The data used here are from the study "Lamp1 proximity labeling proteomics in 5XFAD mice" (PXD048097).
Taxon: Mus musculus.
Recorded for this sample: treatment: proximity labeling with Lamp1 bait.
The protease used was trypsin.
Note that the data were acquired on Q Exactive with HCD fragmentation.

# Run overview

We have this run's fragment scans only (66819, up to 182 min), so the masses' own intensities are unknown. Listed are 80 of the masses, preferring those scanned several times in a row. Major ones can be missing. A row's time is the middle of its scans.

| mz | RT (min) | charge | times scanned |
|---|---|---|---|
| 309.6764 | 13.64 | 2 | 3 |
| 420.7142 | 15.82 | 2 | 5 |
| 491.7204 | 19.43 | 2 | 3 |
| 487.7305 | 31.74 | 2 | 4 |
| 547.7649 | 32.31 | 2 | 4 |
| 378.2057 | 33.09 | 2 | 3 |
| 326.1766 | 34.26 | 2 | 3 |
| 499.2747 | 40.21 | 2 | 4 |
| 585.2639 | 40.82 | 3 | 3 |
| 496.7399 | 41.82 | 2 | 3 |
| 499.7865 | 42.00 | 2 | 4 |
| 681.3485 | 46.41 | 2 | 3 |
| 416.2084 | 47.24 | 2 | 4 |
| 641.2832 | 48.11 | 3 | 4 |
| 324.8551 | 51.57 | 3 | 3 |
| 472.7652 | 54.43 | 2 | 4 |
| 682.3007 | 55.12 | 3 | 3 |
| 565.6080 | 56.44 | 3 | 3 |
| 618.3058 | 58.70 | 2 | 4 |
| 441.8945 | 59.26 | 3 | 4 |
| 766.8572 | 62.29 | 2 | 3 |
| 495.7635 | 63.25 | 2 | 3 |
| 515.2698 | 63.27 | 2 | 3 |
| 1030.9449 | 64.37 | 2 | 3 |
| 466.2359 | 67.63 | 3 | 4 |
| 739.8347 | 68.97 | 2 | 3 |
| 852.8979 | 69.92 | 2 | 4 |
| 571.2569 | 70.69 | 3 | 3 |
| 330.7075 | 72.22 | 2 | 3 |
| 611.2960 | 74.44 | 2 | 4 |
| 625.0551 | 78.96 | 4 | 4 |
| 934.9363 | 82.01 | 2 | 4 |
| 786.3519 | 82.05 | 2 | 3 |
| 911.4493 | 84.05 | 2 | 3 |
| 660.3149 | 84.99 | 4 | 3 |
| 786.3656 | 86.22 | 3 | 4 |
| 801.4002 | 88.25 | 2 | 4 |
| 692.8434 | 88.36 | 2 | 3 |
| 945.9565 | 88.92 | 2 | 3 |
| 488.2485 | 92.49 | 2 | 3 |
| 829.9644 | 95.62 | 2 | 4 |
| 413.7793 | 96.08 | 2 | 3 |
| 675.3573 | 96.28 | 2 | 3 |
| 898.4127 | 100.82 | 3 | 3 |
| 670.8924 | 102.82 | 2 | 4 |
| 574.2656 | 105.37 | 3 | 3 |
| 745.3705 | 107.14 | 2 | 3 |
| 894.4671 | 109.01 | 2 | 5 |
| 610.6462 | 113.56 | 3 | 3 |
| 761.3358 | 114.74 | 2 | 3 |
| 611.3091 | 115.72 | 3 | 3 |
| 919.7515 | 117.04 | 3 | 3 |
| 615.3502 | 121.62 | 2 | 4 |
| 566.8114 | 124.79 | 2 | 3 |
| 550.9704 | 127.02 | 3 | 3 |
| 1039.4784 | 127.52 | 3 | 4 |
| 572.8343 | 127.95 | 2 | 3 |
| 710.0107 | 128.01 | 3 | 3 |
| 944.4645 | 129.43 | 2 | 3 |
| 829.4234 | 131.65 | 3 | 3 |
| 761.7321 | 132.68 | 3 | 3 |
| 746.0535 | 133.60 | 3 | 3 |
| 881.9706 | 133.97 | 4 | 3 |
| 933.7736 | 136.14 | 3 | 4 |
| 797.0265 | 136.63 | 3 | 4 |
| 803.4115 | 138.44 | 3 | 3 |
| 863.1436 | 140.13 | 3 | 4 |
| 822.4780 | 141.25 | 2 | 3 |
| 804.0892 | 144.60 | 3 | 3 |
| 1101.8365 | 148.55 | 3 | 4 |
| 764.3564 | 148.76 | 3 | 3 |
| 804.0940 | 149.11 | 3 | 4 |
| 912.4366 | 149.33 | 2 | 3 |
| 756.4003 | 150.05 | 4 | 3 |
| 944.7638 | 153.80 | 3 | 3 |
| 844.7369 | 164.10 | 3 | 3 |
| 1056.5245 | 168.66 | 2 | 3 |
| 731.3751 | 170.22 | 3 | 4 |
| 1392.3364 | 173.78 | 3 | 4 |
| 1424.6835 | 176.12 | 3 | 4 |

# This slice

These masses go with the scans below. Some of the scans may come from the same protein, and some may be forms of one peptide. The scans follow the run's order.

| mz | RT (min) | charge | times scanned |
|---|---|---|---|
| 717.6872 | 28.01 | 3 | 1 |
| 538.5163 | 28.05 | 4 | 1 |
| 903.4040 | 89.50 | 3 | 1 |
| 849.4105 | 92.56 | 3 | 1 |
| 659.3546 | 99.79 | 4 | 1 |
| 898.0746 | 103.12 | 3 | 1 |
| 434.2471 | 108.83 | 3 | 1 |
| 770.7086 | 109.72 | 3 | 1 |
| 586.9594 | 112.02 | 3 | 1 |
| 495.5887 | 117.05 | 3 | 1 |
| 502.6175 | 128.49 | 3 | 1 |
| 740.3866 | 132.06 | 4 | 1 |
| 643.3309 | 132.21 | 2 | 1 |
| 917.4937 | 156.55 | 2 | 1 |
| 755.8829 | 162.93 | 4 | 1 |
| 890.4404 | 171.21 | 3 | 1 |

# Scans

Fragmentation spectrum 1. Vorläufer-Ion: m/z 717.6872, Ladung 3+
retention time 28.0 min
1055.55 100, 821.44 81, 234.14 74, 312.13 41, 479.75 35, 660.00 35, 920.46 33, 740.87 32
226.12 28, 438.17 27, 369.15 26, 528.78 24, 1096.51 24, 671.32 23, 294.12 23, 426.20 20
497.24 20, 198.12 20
Plausible peptides: {"SSHGSSKPQEAPHSVTAASASK": "very likely, 90%"}
Ions assigned:
226.12 → internal PQ
234.14 → y2
294.12 → b3-H2O
312.13 → b3
369.15 → b4
426.20 → internal PQEA
438.17 → b5-H2O
479.75 → y10²⁺
671.32 → b7
740.87 → y15²⁺
821.44 → y9
920.46 → y19²⁺
1055.55 → y11
1096.51 → b11

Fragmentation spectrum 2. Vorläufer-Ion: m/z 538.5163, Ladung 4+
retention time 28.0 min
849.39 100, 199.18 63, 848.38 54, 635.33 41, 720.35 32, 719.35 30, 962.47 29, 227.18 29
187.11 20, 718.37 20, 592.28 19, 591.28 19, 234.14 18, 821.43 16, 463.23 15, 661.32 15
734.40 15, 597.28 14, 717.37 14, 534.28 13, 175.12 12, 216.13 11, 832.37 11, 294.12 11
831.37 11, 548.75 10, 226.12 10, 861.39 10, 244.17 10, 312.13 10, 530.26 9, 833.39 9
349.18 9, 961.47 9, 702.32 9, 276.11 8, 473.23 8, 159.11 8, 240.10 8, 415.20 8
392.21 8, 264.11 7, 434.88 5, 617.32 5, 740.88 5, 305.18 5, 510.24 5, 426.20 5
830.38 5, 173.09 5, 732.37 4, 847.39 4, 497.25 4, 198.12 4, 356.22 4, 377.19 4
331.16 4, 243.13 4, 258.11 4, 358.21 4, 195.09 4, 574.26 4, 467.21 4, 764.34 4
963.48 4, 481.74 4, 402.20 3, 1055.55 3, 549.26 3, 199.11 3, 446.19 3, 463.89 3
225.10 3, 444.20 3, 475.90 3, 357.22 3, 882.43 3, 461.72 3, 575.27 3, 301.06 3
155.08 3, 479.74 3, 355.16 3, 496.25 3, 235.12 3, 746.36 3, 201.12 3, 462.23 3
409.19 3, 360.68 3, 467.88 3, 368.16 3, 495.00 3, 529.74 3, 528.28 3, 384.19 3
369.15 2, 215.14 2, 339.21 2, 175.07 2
Same neutral mass as scan 1, at another charge and at about the same time. The peaks in common include that scan's b3, b4, y2, y9, y11 and y15²⁺.
Plausible peptides: {"SSHGSSKPQEAPHSVTAASASK": "near certain, 99%"}
Ions assigned:
175.07 → b2
216.13 → y2-H2O
234.14 → y2
294.12 → b3-H2O
305.18 → y3
312.13 → b3
331.16 → internal TAAS
355.16 → internal PQE
369.15 → b4
392.21 → y4
444.20 → b13³⁺
473.23 → b14³⁺
495.00 → y20⁴⁺
528.28 → y11²⁺
534.28 → y6
548.75 → b11²⁺
597.28 → b12²⁺
617.32 → y7-H2O
635.33 → y7
717.37 → y8-NH3
732.37 → y15-NH3²⁺
734.40 → y8
740.88 → y15²⁺
821.43 → y9
1055.55 → y11

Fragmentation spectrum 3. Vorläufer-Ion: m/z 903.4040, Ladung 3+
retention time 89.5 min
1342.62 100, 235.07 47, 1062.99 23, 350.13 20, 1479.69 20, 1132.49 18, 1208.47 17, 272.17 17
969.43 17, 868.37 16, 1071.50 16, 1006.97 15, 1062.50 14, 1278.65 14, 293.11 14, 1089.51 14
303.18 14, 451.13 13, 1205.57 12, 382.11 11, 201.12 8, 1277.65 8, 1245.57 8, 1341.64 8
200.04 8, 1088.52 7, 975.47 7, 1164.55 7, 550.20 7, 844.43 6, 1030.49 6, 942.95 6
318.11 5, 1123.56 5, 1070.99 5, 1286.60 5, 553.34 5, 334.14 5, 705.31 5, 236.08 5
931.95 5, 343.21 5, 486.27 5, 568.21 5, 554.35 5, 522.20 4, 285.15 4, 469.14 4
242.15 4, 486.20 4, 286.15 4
Plausible peptides: {"SMM(diox)SVQSSLVM(ox)HPIYTYGSEEQR": "toss-up, 55%", "SM(diox)MSVQSSLVM(ox)HPIYTYGSEEQR": "long shot, 30%"}
Ions assigned (top candidate):
201.12 → internal SL
286.15 → y2-NH3
303.18 → y2
350.13 → internal M(diox)SV
382.11 → b3
451.13 → b4-H2O
469.14 → b4
550.20 → b5-H2O
568.21 → b5
705.31 → y6
868.37 → y7
969.43 → y8
1006.97 → y17²⁺
1062.50 → y18-NH3²⁺
1070.99 → y18²⁺
1132.49 → y9
1245.57 → y10
1342.62 → y11
1479.69 → y12

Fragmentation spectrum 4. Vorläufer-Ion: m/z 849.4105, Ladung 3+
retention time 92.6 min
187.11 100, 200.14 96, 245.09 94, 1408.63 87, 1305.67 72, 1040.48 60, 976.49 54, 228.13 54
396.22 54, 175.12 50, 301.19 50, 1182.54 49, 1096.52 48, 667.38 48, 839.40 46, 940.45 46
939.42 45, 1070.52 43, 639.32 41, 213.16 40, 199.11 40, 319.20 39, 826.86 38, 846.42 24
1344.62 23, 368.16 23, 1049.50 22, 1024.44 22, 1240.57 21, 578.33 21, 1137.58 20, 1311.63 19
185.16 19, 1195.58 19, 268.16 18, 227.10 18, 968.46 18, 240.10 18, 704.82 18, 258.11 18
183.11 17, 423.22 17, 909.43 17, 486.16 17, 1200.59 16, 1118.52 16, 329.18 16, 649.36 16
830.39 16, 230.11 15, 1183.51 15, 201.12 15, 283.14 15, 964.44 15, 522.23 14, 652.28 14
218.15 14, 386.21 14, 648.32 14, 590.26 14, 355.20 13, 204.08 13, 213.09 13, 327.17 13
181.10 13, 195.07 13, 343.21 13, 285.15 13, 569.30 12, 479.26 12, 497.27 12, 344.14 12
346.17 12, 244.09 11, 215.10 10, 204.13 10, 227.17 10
Plausible peptides: {"NLPAVQTVAPM(ox)PEDSAENM(ox)SITAK": "very likely, 90%"}
Ions assigned:
200.14 → a2
201.12 → y2-NH3
218.15 → y2
228.13 → b2
268.16 → internal PAV
301.19 → y3-H2O
319.20 → y3
329.18 → internal VQT
396.22 → b4
497.27 → internal PAVQT
704.82 → y13²⁺
826.86 → y15²⁺
909.43 → y8
1049.50 → y10-H2O
1118.52 → y11-CH4SO
1182.54 → y11
1344.62 → y13-CH4SO
1408.63 → y13

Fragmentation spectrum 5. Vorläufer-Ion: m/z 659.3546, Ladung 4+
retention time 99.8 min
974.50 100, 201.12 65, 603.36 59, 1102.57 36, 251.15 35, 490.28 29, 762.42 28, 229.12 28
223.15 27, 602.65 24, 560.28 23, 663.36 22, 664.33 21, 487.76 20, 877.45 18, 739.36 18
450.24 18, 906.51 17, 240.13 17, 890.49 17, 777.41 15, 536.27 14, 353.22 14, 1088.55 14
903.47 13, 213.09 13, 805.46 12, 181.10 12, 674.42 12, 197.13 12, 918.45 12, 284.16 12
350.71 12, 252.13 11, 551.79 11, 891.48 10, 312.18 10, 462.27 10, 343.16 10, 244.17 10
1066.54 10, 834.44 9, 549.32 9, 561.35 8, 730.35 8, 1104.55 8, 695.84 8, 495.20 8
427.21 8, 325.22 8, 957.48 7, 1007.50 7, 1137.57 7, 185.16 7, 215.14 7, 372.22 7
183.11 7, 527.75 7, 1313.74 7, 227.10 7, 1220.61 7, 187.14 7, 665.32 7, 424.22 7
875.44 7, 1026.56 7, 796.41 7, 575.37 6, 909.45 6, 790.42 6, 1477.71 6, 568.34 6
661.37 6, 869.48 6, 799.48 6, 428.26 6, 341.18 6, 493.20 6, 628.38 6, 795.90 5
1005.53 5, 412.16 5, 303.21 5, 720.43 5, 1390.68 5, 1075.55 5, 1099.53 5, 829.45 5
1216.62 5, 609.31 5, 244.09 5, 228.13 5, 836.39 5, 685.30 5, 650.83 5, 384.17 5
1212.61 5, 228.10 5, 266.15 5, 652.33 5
Plausible peptides: {"HIPAALPVSGTLSSSNPDLLQSHHR": "very likely, 90%"}
Ions assigned:
223.15 → a2
240.13 → internal PAA
251.15 → b2
266.15 → internal PVS-H2O
284.16 → internal PVS
312.18 → y2
341.18 → internal PVSG
350.71 → b7²⁺
353.22 → internal IPAA
490.28 → b5
536.27 → y4
551.79 → y9²⁺
575.37 → a6
603.36 → b6
652.33 → y11²⁺
664.33 → y5
695.84 → y12²⁺
730.35 → y13-H2O²⁺
739.36 → y13²⁺
777.41 → y6
795.90 → y14²⁺
796.41 → y14²⁺+i
799.48 → b8
890.49 → y7
909.45 → y17-H2O²⁺
918.45 → y17²⁺
1005.53 → y8
1007.50 → y19-H2O²⁺
1026.56 → b11-H2O
1102.57 → y9
1216.62 → y10
1390.68 → y12
1477.71 → y13
Probably mixed in: DLNPDVNVFQR (2+, m/z 658.83): b2 229.12, b3 343.16, y3 450.24, y4 549.32, y5 663.36, y6 762.42, y7 877.45, y8 974.50, y9 1088.55

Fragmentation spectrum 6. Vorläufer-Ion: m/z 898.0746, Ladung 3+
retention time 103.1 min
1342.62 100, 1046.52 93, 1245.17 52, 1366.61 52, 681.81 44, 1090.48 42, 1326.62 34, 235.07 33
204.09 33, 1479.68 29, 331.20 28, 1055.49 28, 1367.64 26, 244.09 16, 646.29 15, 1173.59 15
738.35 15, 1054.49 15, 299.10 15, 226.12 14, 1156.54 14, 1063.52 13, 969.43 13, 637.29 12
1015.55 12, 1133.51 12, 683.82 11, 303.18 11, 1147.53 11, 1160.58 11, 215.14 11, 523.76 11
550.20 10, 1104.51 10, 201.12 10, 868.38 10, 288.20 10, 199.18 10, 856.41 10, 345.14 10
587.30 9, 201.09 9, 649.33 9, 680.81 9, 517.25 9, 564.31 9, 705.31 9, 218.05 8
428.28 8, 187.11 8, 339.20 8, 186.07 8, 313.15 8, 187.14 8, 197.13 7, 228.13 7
Plausible peptides: {"SM(ox)M(ox)SVQSSLVMHPIYTYGSEEQR": "likely, 80%", "SM(ox)MSVQSSLVM(ox)HPIYTYGSEEQR": "long shot, 10%"}
Ions assigned (top candidate):
235.07 → b2
303.18 → y2
550.20 → b5-H2O
705.31 → y6
868.38 → y7
969.43 → y8
1054.49 → y18-NH3²⁺
1147.53 → y20-NH3²⁺
1342.62 → y11
1479.68 → y12

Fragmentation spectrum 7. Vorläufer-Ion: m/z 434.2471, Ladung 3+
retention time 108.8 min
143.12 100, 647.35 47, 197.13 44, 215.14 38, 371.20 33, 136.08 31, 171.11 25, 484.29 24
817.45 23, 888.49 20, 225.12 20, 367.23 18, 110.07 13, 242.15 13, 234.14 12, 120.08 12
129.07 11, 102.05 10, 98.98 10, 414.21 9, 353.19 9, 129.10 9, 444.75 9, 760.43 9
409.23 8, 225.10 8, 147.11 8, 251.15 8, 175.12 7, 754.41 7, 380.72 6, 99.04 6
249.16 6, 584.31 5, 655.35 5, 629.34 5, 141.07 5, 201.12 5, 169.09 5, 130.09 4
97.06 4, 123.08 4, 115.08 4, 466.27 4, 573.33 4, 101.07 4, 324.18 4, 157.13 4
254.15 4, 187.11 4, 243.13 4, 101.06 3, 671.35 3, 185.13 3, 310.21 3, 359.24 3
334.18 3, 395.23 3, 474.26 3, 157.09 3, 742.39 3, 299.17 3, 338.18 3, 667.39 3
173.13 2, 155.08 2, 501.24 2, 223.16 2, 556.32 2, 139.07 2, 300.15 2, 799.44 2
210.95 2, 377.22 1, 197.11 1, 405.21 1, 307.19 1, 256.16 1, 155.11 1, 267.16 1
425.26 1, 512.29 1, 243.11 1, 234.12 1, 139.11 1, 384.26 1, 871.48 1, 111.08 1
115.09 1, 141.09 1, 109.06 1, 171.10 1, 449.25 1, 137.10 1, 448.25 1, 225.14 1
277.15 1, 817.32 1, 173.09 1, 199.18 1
Plausible peptides: {"ELGIAGLYLHSK": "near certain, 99%"}
Ions assigned:
101.07 → internal AG-CO
102.05 → a1
109.06 → y2-NH3²⁺
110.07 → imm H
129.07 → internal AG
129.10 → y1-H2O
130.09 → y1-NH3
136.08 → imm Y
143.12 → internal LG-CO
147.11 → y1
157.13 → internal IA-CO
171.11 → internal LG
185.13 → internal IA
215.14 → a2
223.16 → internal LH-CO
225.10 → internal HS
225.12 → b2-H2O
234.14 → y2
242.15 → internal GIA
243.13 → b2
249.16 → internal LY-CO
251.15 → internal LH
277.15 → internal LY
299.17 → internal GIAG
300.15 → b3
324.18 → y5²⁺
334.18 → internal GLY
338.18 → internal LHS
353.19 → y3-H2O
371.20 → y3
380.72 → y6²⁺
395.23 → b4-H2O
405.21 → internal AGLY
409.23 → y7²⁺
414.21 → internal YLH
444.75 → y8²⁺
466.27 → y4-H2O
629.34 → y5-H2O
647.35 → y5
760.43 → y6
888.49 → y8

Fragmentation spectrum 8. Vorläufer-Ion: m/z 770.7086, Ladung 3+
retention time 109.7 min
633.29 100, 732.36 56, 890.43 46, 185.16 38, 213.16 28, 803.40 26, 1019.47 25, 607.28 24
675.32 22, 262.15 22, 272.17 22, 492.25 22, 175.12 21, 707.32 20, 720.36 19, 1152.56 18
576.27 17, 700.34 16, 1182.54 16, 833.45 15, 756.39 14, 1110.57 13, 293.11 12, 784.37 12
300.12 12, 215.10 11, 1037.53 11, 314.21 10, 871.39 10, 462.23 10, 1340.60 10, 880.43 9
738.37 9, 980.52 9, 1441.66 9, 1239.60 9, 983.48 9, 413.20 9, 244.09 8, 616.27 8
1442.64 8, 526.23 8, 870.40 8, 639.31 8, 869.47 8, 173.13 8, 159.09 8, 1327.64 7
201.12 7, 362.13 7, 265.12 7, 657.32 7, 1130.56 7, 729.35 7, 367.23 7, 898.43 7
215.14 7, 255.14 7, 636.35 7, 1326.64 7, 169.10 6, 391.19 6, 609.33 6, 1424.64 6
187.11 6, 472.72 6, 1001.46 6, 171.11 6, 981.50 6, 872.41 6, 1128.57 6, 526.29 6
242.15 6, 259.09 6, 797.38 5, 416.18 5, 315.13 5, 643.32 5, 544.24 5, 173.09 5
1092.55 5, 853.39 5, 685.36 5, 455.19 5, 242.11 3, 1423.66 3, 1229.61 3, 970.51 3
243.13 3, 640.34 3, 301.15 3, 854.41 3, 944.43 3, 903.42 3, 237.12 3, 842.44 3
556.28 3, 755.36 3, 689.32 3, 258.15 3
Plausible peptides: {"EELPSDLLPPTSSPM(ox)PSPM(ox)PR": "very likely, 90%"}
Ions assigned:
175.12 → y1
255.14 → y2-NH3
259.09 → b2
272.17 → y2
472.72 → y8²⁺
636.35 → y6-CH4SO
675.32 → y13-CH4SO²⁺
700.34 → y6
707.32 → y13²⁺
755.36 → y14-NH3²⁺
784.37 → b7
880.43 → y8-CH4SO
944.43 → y8

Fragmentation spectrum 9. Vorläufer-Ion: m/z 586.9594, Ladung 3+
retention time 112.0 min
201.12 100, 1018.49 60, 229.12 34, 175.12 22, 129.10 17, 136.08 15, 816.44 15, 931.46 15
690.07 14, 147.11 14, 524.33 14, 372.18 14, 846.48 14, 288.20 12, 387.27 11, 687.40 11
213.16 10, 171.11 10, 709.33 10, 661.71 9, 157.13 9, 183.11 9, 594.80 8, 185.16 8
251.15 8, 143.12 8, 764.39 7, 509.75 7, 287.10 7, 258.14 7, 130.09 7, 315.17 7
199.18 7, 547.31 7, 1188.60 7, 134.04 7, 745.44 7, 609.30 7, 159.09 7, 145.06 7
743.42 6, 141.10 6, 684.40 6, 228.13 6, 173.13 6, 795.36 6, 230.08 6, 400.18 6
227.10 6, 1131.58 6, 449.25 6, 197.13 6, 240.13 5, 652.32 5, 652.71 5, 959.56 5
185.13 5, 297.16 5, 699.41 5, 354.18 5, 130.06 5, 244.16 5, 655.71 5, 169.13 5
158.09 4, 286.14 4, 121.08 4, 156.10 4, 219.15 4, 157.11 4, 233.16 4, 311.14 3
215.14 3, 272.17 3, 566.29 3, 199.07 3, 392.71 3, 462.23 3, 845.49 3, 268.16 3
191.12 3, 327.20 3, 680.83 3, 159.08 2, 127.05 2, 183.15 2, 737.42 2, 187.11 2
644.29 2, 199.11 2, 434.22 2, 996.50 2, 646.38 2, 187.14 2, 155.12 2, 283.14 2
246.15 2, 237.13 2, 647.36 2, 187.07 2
Plausible peptides: {"DILGGN(deam)GISDEYHVIR": "near certain, 99%"}
Ions assigned:
136.08 → imm Y
143.12 → internal LG-CO
157.11 → y1-H2O
158.09 → y1-NH3
171.11 → internal LG
175.12 → y1
185.16 → internal VI-CO
201.12 → a2
213.16 → internal VI
228.13 → internal LGG
229.12 → b2
230.08 → internal GGN(deam)
237.13 → internal HV
240.13 → internal GIS-H2O
258.14 → internal GIS
286.14 → internal N(deam)GI
287.10 → internal GGN(deam)G
288.20 → y2
387.27 → y3
509.75 → y8²⁺
524.33 → y4
566.29 → y9²⁺
594.80 → y10²⁺
652.32 → y11²⁺
680.83 → y12²⁺
687.40 → y5
709.33 → y13²⁺
816.44 → y6
931.46 → y7
1018.49 → y8
1131.58 → y9
1188.60 → y10

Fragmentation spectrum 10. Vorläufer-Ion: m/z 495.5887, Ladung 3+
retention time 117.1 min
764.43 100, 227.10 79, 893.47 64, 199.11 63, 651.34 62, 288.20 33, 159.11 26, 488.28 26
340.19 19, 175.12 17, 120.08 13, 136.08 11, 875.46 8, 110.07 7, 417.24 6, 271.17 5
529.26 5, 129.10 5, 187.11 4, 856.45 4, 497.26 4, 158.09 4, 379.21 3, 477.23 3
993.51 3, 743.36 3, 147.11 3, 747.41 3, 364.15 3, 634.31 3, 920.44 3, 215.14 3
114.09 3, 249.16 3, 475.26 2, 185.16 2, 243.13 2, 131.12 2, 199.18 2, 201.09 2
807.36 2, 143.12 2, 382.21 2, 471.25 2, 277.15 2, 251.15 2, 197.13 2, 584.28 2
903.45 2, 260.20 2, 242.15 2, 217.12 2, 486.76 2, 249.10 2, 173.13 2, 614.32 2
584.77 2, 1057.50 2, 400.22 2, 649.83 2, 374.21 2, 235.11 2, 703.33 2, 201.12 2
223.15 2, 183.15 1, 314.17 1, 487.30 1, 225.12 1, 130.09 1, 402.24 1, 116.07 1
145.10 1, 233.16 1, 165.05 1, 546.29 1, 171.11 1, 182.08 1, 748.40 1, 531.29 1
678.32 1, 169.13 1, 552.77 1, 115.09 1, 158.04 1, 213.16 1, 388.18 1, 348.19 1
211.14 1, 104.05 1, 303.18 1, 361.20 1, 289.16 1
Plausible peptides: {"SVLQHLEM(ox)ELNR": "very likely, 90%"}
Ions assigned:
104.05 → imm M
110.07 → imm H
158.09 → y1-NH3
159.11 → a2
175.12 → y1
187.11 → b2
289.16 → y2
402.24 → y3
497.26 → y8-CH4SO²⁺
529.26 → y8²⁺
531.29 → y4
584.28 → y9-H2O²⁺
584.77 → y9-NH3²⁺
614.32 → y5-CH4SO
649.83 → y10²⁺
678.32 → y5
743.36 → y6-CH4SO
807.36 → y6
856.45 → y7-CH4SO
920.44 → y7
993.51 → y8-CH4SO
1057.50 → y8

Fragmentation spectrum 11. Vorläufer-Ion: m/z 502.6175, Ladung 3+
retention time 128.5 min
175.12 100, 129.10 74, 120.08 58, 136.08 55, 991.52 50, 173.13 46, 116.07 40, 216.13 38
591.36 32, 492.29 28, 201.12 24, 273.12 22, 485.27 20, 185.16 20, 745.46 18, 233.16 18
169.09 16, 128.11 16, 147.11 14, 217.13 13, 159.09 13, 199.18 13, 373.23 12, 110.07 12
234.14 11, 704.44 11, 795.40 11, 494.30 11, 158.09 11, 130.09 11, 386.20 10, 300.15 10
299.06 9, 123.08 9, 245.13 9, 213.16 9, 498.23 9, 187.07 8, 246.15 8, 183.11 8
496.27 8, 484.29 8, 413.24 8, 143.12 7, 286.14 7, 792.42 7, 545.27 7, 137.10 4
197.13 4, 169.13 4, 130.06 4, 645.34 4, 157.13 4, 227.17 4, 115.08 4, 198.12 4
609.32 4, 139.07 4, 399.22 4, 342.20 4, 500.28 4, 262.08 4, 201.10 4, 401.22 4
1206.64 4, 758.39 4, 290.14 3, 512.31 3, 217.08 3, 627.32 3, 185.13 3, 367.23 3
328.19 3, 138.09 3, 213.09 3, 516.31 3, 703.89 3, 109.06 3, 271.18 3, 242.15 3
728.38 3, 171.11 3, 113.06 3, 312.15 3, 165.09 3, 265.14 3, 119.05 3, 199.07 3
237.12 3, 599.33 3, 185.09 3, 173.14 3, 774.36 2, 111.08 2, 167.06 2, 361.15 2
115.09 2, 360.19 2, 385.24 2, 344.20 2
Plausible peptides: {"VTVSKPVWDFLSK": "near certain, 99%"}
Ions assigned:
109.06 → y2-NH3²⁺
120.08 → imm F
129.10 → y1-H2O
130.09 → y1-NH3
147.11 → y1
159.09 → imm W
173.13 → a2
183.11 → b2-H2O
201.12 → b2
216.13 → y2-H2O
234.14 → y2
494.30 → y4
496.27 → y8²⁺
498.23 → internal PVWD
609.32 → y5
703.89 → y12²⁺
758.39 → internal PVWDFL
795.40 → y6
991.52 → y8
1206.64 → y10
Probably mixed in: EGLIVGFIR (2+, m/z 502.30): y1 175.12, b2 187.07, b3 300.15, b4 413.24, y4 492.29, b5 512.31, y5 591.36, y6 704.44

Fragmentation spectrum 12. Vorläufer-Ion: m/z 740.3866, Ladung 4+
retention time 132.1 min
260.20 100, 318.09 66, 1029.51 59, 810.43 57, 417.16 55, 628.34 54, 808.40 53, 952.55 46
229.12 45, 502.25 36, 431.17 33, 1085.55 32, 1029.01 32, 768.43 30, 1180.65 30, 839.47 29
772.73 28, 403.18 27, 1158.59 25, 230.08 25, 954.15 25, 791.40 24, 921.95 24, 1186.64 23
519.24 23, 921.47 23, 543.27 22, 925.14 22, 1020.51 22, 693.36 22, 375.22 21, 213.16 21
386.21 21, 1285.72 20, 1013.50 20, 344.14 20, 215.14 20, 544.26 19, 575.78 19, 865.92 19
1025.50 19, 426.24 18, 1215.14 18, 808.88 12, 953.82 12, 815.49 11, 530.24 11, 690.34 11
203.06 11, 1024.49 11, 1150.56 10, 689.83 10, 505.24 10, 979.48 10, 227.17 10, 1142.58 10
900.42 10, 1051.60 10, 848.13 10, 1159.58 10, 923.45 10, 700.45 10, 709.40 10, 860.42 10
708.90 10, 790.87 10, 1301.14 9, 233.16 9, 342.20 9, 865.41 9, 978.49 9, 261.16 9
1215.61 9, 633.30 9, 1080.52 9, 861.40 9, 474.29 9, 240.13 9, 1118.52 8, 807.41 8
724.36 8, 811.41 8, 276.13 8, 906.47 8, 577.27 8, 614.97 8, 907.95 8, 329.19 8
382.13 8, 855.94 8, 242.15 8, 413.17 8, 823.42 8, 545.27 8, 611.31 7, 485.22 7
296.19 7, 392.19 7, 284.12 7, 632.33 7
Plausible peptides: {"VSDDILGSSDRPGSGVHVEVHDLLVDIK": "near certain, 99%"}
Ions assigned:
260.20 → y2
284.12 → b3-H2O
318.09 → internal SDD
342.20 → internal DIL
344.14 → internal DDI
375.22 → y3
417.16 → b4
431.17 → internal SDDI
474.29 → y4
502.25 → a5
530.24 → b5
700.45 → y6
708.90 → y12²⁺
709.40 → y12²⁺+i
772.73 → y22³⁺
791.40 → b23³⁺
810.43 → y23³⁺
815.49 → y7
848.13 → y24³⁺
952.55 → y8
953.82 → y27³⁺
954.15 → y27³⁺+i
1051.60 → y9
1158.59 → y22²⁺
1180.65 → y10
1215.14 → y23²⁺

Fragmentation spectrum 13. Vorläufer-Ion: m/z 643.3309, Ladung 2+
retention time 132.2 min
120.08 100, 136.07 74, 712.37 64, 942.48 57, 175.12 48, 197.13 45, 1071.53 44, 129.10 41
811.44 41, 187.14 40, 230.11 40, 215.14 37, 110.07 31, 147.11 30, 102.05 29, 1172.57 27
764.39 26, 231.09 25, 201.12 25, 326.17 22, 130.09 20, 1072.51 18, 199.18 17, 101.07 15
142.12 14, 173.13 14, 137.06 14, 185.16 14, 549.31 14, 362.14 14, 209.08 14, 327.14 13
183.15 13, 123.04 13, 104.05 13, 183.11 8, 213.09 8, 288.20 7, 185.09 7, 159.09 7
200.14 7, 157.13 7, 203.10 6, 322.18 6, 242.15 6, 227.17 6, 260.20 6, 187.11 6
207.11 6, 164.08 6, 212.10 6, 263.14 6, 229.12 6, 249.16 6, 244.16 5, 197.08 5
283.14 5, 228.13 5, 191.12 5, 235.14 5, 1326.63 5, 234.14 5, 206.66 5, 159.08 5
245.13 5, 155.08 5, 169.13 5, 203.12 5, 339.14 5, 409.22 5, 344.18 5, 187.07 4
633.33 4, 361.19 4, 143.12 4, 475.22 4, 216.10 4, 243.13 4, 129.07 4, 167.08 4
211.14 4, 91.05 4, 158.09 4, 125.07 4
Plausible peptides: {"ITEMVYNIFR": "very likely, 90%"}
Ions assigned:
102.05 → imm E
104.05 → imm M
120.08 → imm F
136.07 → imm Y
158.09 → y1-NH3
175.12 → y1
187.14 → a2
197.13 → b2-H2O
200.14 → internal NI-CO
203.10 → internal TE-CO
213.09 → internal TE-H2O
215.14 → b2
228.13 → internal NI
231.09 → internal TE
235.14 → internal VY-CO
263.14 → internal VY
322.18 → y2
326.17 → b3-H2O
344.18 → b3
362.14 → internal TEM
475.22 → b4
549.31 → y4
712.37 → y5
811.44 → y6
942.48 → y7
1071.53 → y8
1172.57 → y9

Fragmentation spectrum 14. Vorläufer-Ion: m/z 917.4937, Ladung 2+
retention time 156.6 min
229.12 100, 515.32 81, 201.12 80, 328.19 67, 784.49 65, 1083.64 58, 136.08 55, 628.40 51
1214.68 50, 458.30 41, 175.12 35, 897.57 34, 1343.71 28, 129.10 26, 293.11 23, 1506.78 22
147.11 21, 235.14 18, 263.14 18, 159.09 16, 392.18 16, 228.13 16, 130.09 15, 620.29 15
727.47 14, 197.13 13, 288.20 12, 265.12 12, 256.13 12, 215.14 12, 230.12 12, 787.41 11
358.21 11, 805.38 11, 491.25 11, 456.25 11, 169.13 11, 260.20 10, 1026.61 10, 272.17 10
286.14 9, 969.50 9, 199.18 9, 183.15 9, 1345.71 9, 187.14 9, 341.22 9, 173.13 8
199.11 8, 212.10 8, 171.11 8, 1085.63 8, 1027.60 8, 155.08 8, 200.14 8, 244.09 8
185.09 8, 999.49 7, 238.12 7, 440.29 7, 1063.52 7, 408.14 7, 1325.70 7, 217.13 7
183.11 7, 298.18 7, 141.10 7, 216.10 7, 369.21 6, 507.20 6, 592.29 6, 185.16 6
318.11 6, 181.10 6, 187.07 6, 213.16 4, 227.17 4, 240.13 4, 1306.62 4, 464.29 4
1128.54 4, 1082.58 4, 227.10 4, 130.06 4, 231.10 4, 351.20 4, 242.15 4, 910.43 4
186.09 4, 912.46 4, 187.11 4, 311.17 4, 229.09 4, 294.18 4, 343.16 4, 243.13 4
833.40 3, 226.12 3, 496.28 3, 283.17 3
Plausible peptides: {"DIVYEMGELGVLGPTIK": "very likely, 90%"}
Ions assigned:
129.10 → y1-H2O
130.09 → y1-NH3
136.08 → imm Y
147.11 → y1
155.08 → internal GP
171.11 → internal LG
181.10 → internal PT-H2O
185.16 → internal IV-CO
187.07 → internal GE
187.14 → internal TI-CO
197.13 → internal TI-H2O
199.11 → internal PT
201.12 → a2
213.16 → internal IV
215.14 → internal TI
229.12 → b2
235.14 → internal VY-CO
238.12 → internal GPT-H2O
243.13 → internal EL
256.13 → internal GPT
260.20 → y2
263.14 → internal VY
265.12 → internal YE-CO
293.11 → internal YE
318.11 → internal EMG
328.19 → b3
369.21 → internal LGPT
392.18 → internal VYE
440.29 → y4-H2O
458.30 → y4
491.25 → b4
515.32 → y5
592.29 → a5
620.29 → b5
628.40 → y6
727.47 → y7
784.49 → y8
897.57 → y9
1026.61 → y10
1083.64 → y11
1214.68 → y12
1325.70 → y13-H2O
1343.71 → y13
1506.78 → y14

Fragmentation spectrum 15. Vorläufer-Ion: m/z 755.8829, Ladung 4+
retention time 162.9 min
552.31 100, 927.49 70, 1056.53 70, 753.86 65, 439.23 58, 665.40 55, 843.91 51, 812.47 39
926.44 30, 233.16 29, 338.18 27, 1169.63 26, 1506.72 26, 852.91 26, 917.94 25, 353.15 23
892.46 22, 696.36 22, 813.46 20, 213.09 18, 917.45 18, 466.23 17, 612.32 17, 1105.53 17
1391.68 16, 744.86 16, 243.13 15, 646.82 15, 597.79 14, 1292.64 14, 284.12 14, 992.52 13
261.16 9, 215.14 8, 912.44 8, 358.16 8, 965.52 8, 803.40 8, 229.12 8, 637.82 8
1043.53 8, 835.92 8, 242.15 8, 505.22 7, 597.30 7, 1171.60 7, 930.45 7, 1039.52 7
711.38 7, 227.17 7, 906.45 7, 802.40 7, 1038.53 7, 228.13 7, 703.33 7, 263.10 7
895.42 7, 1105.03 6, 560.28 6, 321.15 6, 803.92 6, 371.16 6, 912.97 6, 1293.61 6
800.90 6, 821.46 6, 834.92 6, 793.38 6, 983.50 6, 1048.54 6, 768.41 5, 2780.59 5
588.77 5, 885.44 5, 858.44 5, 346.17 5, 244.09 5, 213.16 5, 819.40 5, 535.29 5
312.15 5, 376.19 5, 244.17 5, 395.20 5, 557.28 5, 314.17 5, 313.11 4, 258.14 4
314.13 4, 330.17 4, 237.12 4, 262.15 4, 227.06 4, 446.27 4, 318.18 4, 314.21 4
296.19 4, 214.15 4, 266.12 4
Plausible peptides: {"LTM(ox)HLVEEHSVVDPTFIEDFLLTYR": "near certain, 99%"}
Ions assigned:
213.09 → internal DP
213.16 → internal LV
215.14 → b2
227.17 → internal LL
229.12 → internal VE
233.16 → internal FI-CO
243.13 → internal IE
261.16 → internal FI
263.10 → internal DF
312.15 → internal VDP
314.13 → internal DPT
314.17 → internal VVD
321.15 → y2-NH3
338.18 → y2
346.17 → internal PTF
358.16 → internal VEE
376.19 → internal DFL
439.23 → y3
535.29 → y4-NH3
552.31 → y4
612.32 → b5
637.82 → b11-H2O²⁺
646.82 → b11²⁺
665.40 → y5
696.36 → b12²⁺
703.33 → internal PTFIED
711.38 → b6
744.86 → b13-H2O²⁺
753.86 → b13²⁺
793.38 → b14-H2O²⁺
802.40 → b14²⁺
812.47 → y6
843.91 → b15-H2O²⁺
852.91 → b15²⁺
917.45 → b16-H2O²⁺
917.94 → b16-H2O²⁺+i
926.44 → b16²⁺
927.49 → y7
1038.53 → y8-H2O
1039.52 → y8-NH3
1056.53 → y8
1105.03 → b19²⁺
1169.63 → y9
1292.64 → b11
1391.68 → b12
1506.72 → b13

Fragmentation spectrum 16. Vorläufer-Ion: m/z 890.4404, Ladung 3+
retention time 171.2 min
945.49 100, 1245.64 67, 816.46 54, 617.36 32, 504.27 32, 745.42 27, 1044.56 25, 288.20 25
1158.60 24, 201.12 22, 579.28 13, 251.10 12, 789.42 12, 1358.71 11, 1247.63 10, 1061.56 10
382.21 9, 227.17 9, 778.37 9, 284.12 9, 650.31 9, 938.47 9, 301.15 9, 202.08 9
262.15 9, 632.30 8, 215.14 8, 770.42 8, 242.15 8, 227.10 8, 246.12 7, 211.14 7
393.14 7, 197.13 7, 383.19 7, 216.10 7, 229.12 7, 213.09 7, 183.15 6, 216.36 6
Plausible peptides: {"YSSQLAQMQC(cam)LISNVEAQLSEIR selected as M+1": "very likely, 90%"}
Ions assigned:
201.12 → internal IS
202.08 → internal SN
216.10 → internal SQ
227.17 → internal LI
229.12 → internal VE
242.15 → internal QL
251.10 → b2
288.20 → y2
301.15 → internal SNV
504.27 → y4
579.28 → b5
617.36 → y5
632.30 → b6-H2O
650.31 → b6
745.42 → y6
778.37 → b7
816.46 → y7
945.49 → y8
1044.56 → y9
1158.60 → y10
1245.64 → y11
1358.71 → y12

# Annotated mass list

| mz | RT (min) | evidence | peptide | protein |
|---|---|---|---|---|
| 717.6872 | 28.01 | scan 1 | SSHGSSKPQEAPHSVTAASASK | Nbea |
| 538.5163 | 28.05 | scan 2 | SSHGSSKPQEAPHSVTAASASK | Nbea |
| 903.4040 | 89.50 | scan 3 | SMM(diox)SVQSSLVM(ox)HPIYTYGSEEQR (site uncertain) | Gcdh |
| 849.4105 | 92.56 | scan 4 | NLPAVQTVAPM(ox)PEDSAENM(ox)SITAK | Nbea |
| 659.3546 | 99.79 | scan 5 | HIPAALPVSGTLSSSNPDLLQSHHR | Rapgef2 |
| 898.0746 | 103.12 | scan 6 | SM(ox)M(ox)SVQSSLVMHPIYTYGSEEQR (site uncertain) | Gcdh |
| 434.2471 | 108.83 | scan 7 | ELGIAGLYLHSK | Map4 |
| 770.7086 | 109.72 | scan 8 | EELPSDLLPPTSSPM(ox)PSPM(ox)PR | Map4 |
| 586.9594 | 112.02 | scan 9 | DILGGN(deam)GISDEYHVIR | Gcdh |
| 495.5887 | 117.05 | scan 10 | SVLQHLEM(ox)ELNR | Kif5c |
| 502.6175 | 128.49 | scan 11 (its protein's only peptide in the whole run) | VTVSKPVWDFLSK | Dtx3 (rests on one peptide) |
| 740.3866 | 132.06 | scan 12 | VSDDILGSSDRPGSGVHVEVHDLLVDIK | Nbea |
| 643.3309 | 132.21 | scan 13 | ITEMVYNIFR | Nbea |
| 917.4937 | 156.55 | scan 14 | DIVYEMGELGVLGPTIK | Gcdh |
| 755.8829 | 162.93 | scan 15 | LTM(ox)HLVEEHSVVDPTFIEDFLLTYR | Rapgef2 |
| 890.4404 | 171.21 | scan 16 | YSSQLAQMQC(cam)LISNVEAQLSEIR selected as M+1 | - |

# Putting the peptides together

- Scans 1, 2, 4, 12 and 13: 4 peptides of Neurobeachin (Nbea, Q9EPN1). These scans cover residues 902-911, 1023-1050, 1487-1508 and 1854-1877 of its 2936 residues.
- Scans 3, 6, 9 and 14: 3 peptides of Glutaryl-CoA dehydrogenase, mitochondrial (Gcdh, Q60759). These scans cover residues 95-111, 139-161 and 387-402 of its 438 residues.
- Scans 5 and 15: 2 peptides of Rap guanine nucleotide exchange factor 2 (Rapgef2, Q8CHG7). These scans cover residues 279-303 and 571-595 of its 1496 residues.
- Scans 7 and 8: 2 peptides of Microtubule-associated protein (Map4, E9PZ43). These scans cover residues 322-342 and 409-420 of its 933 residues.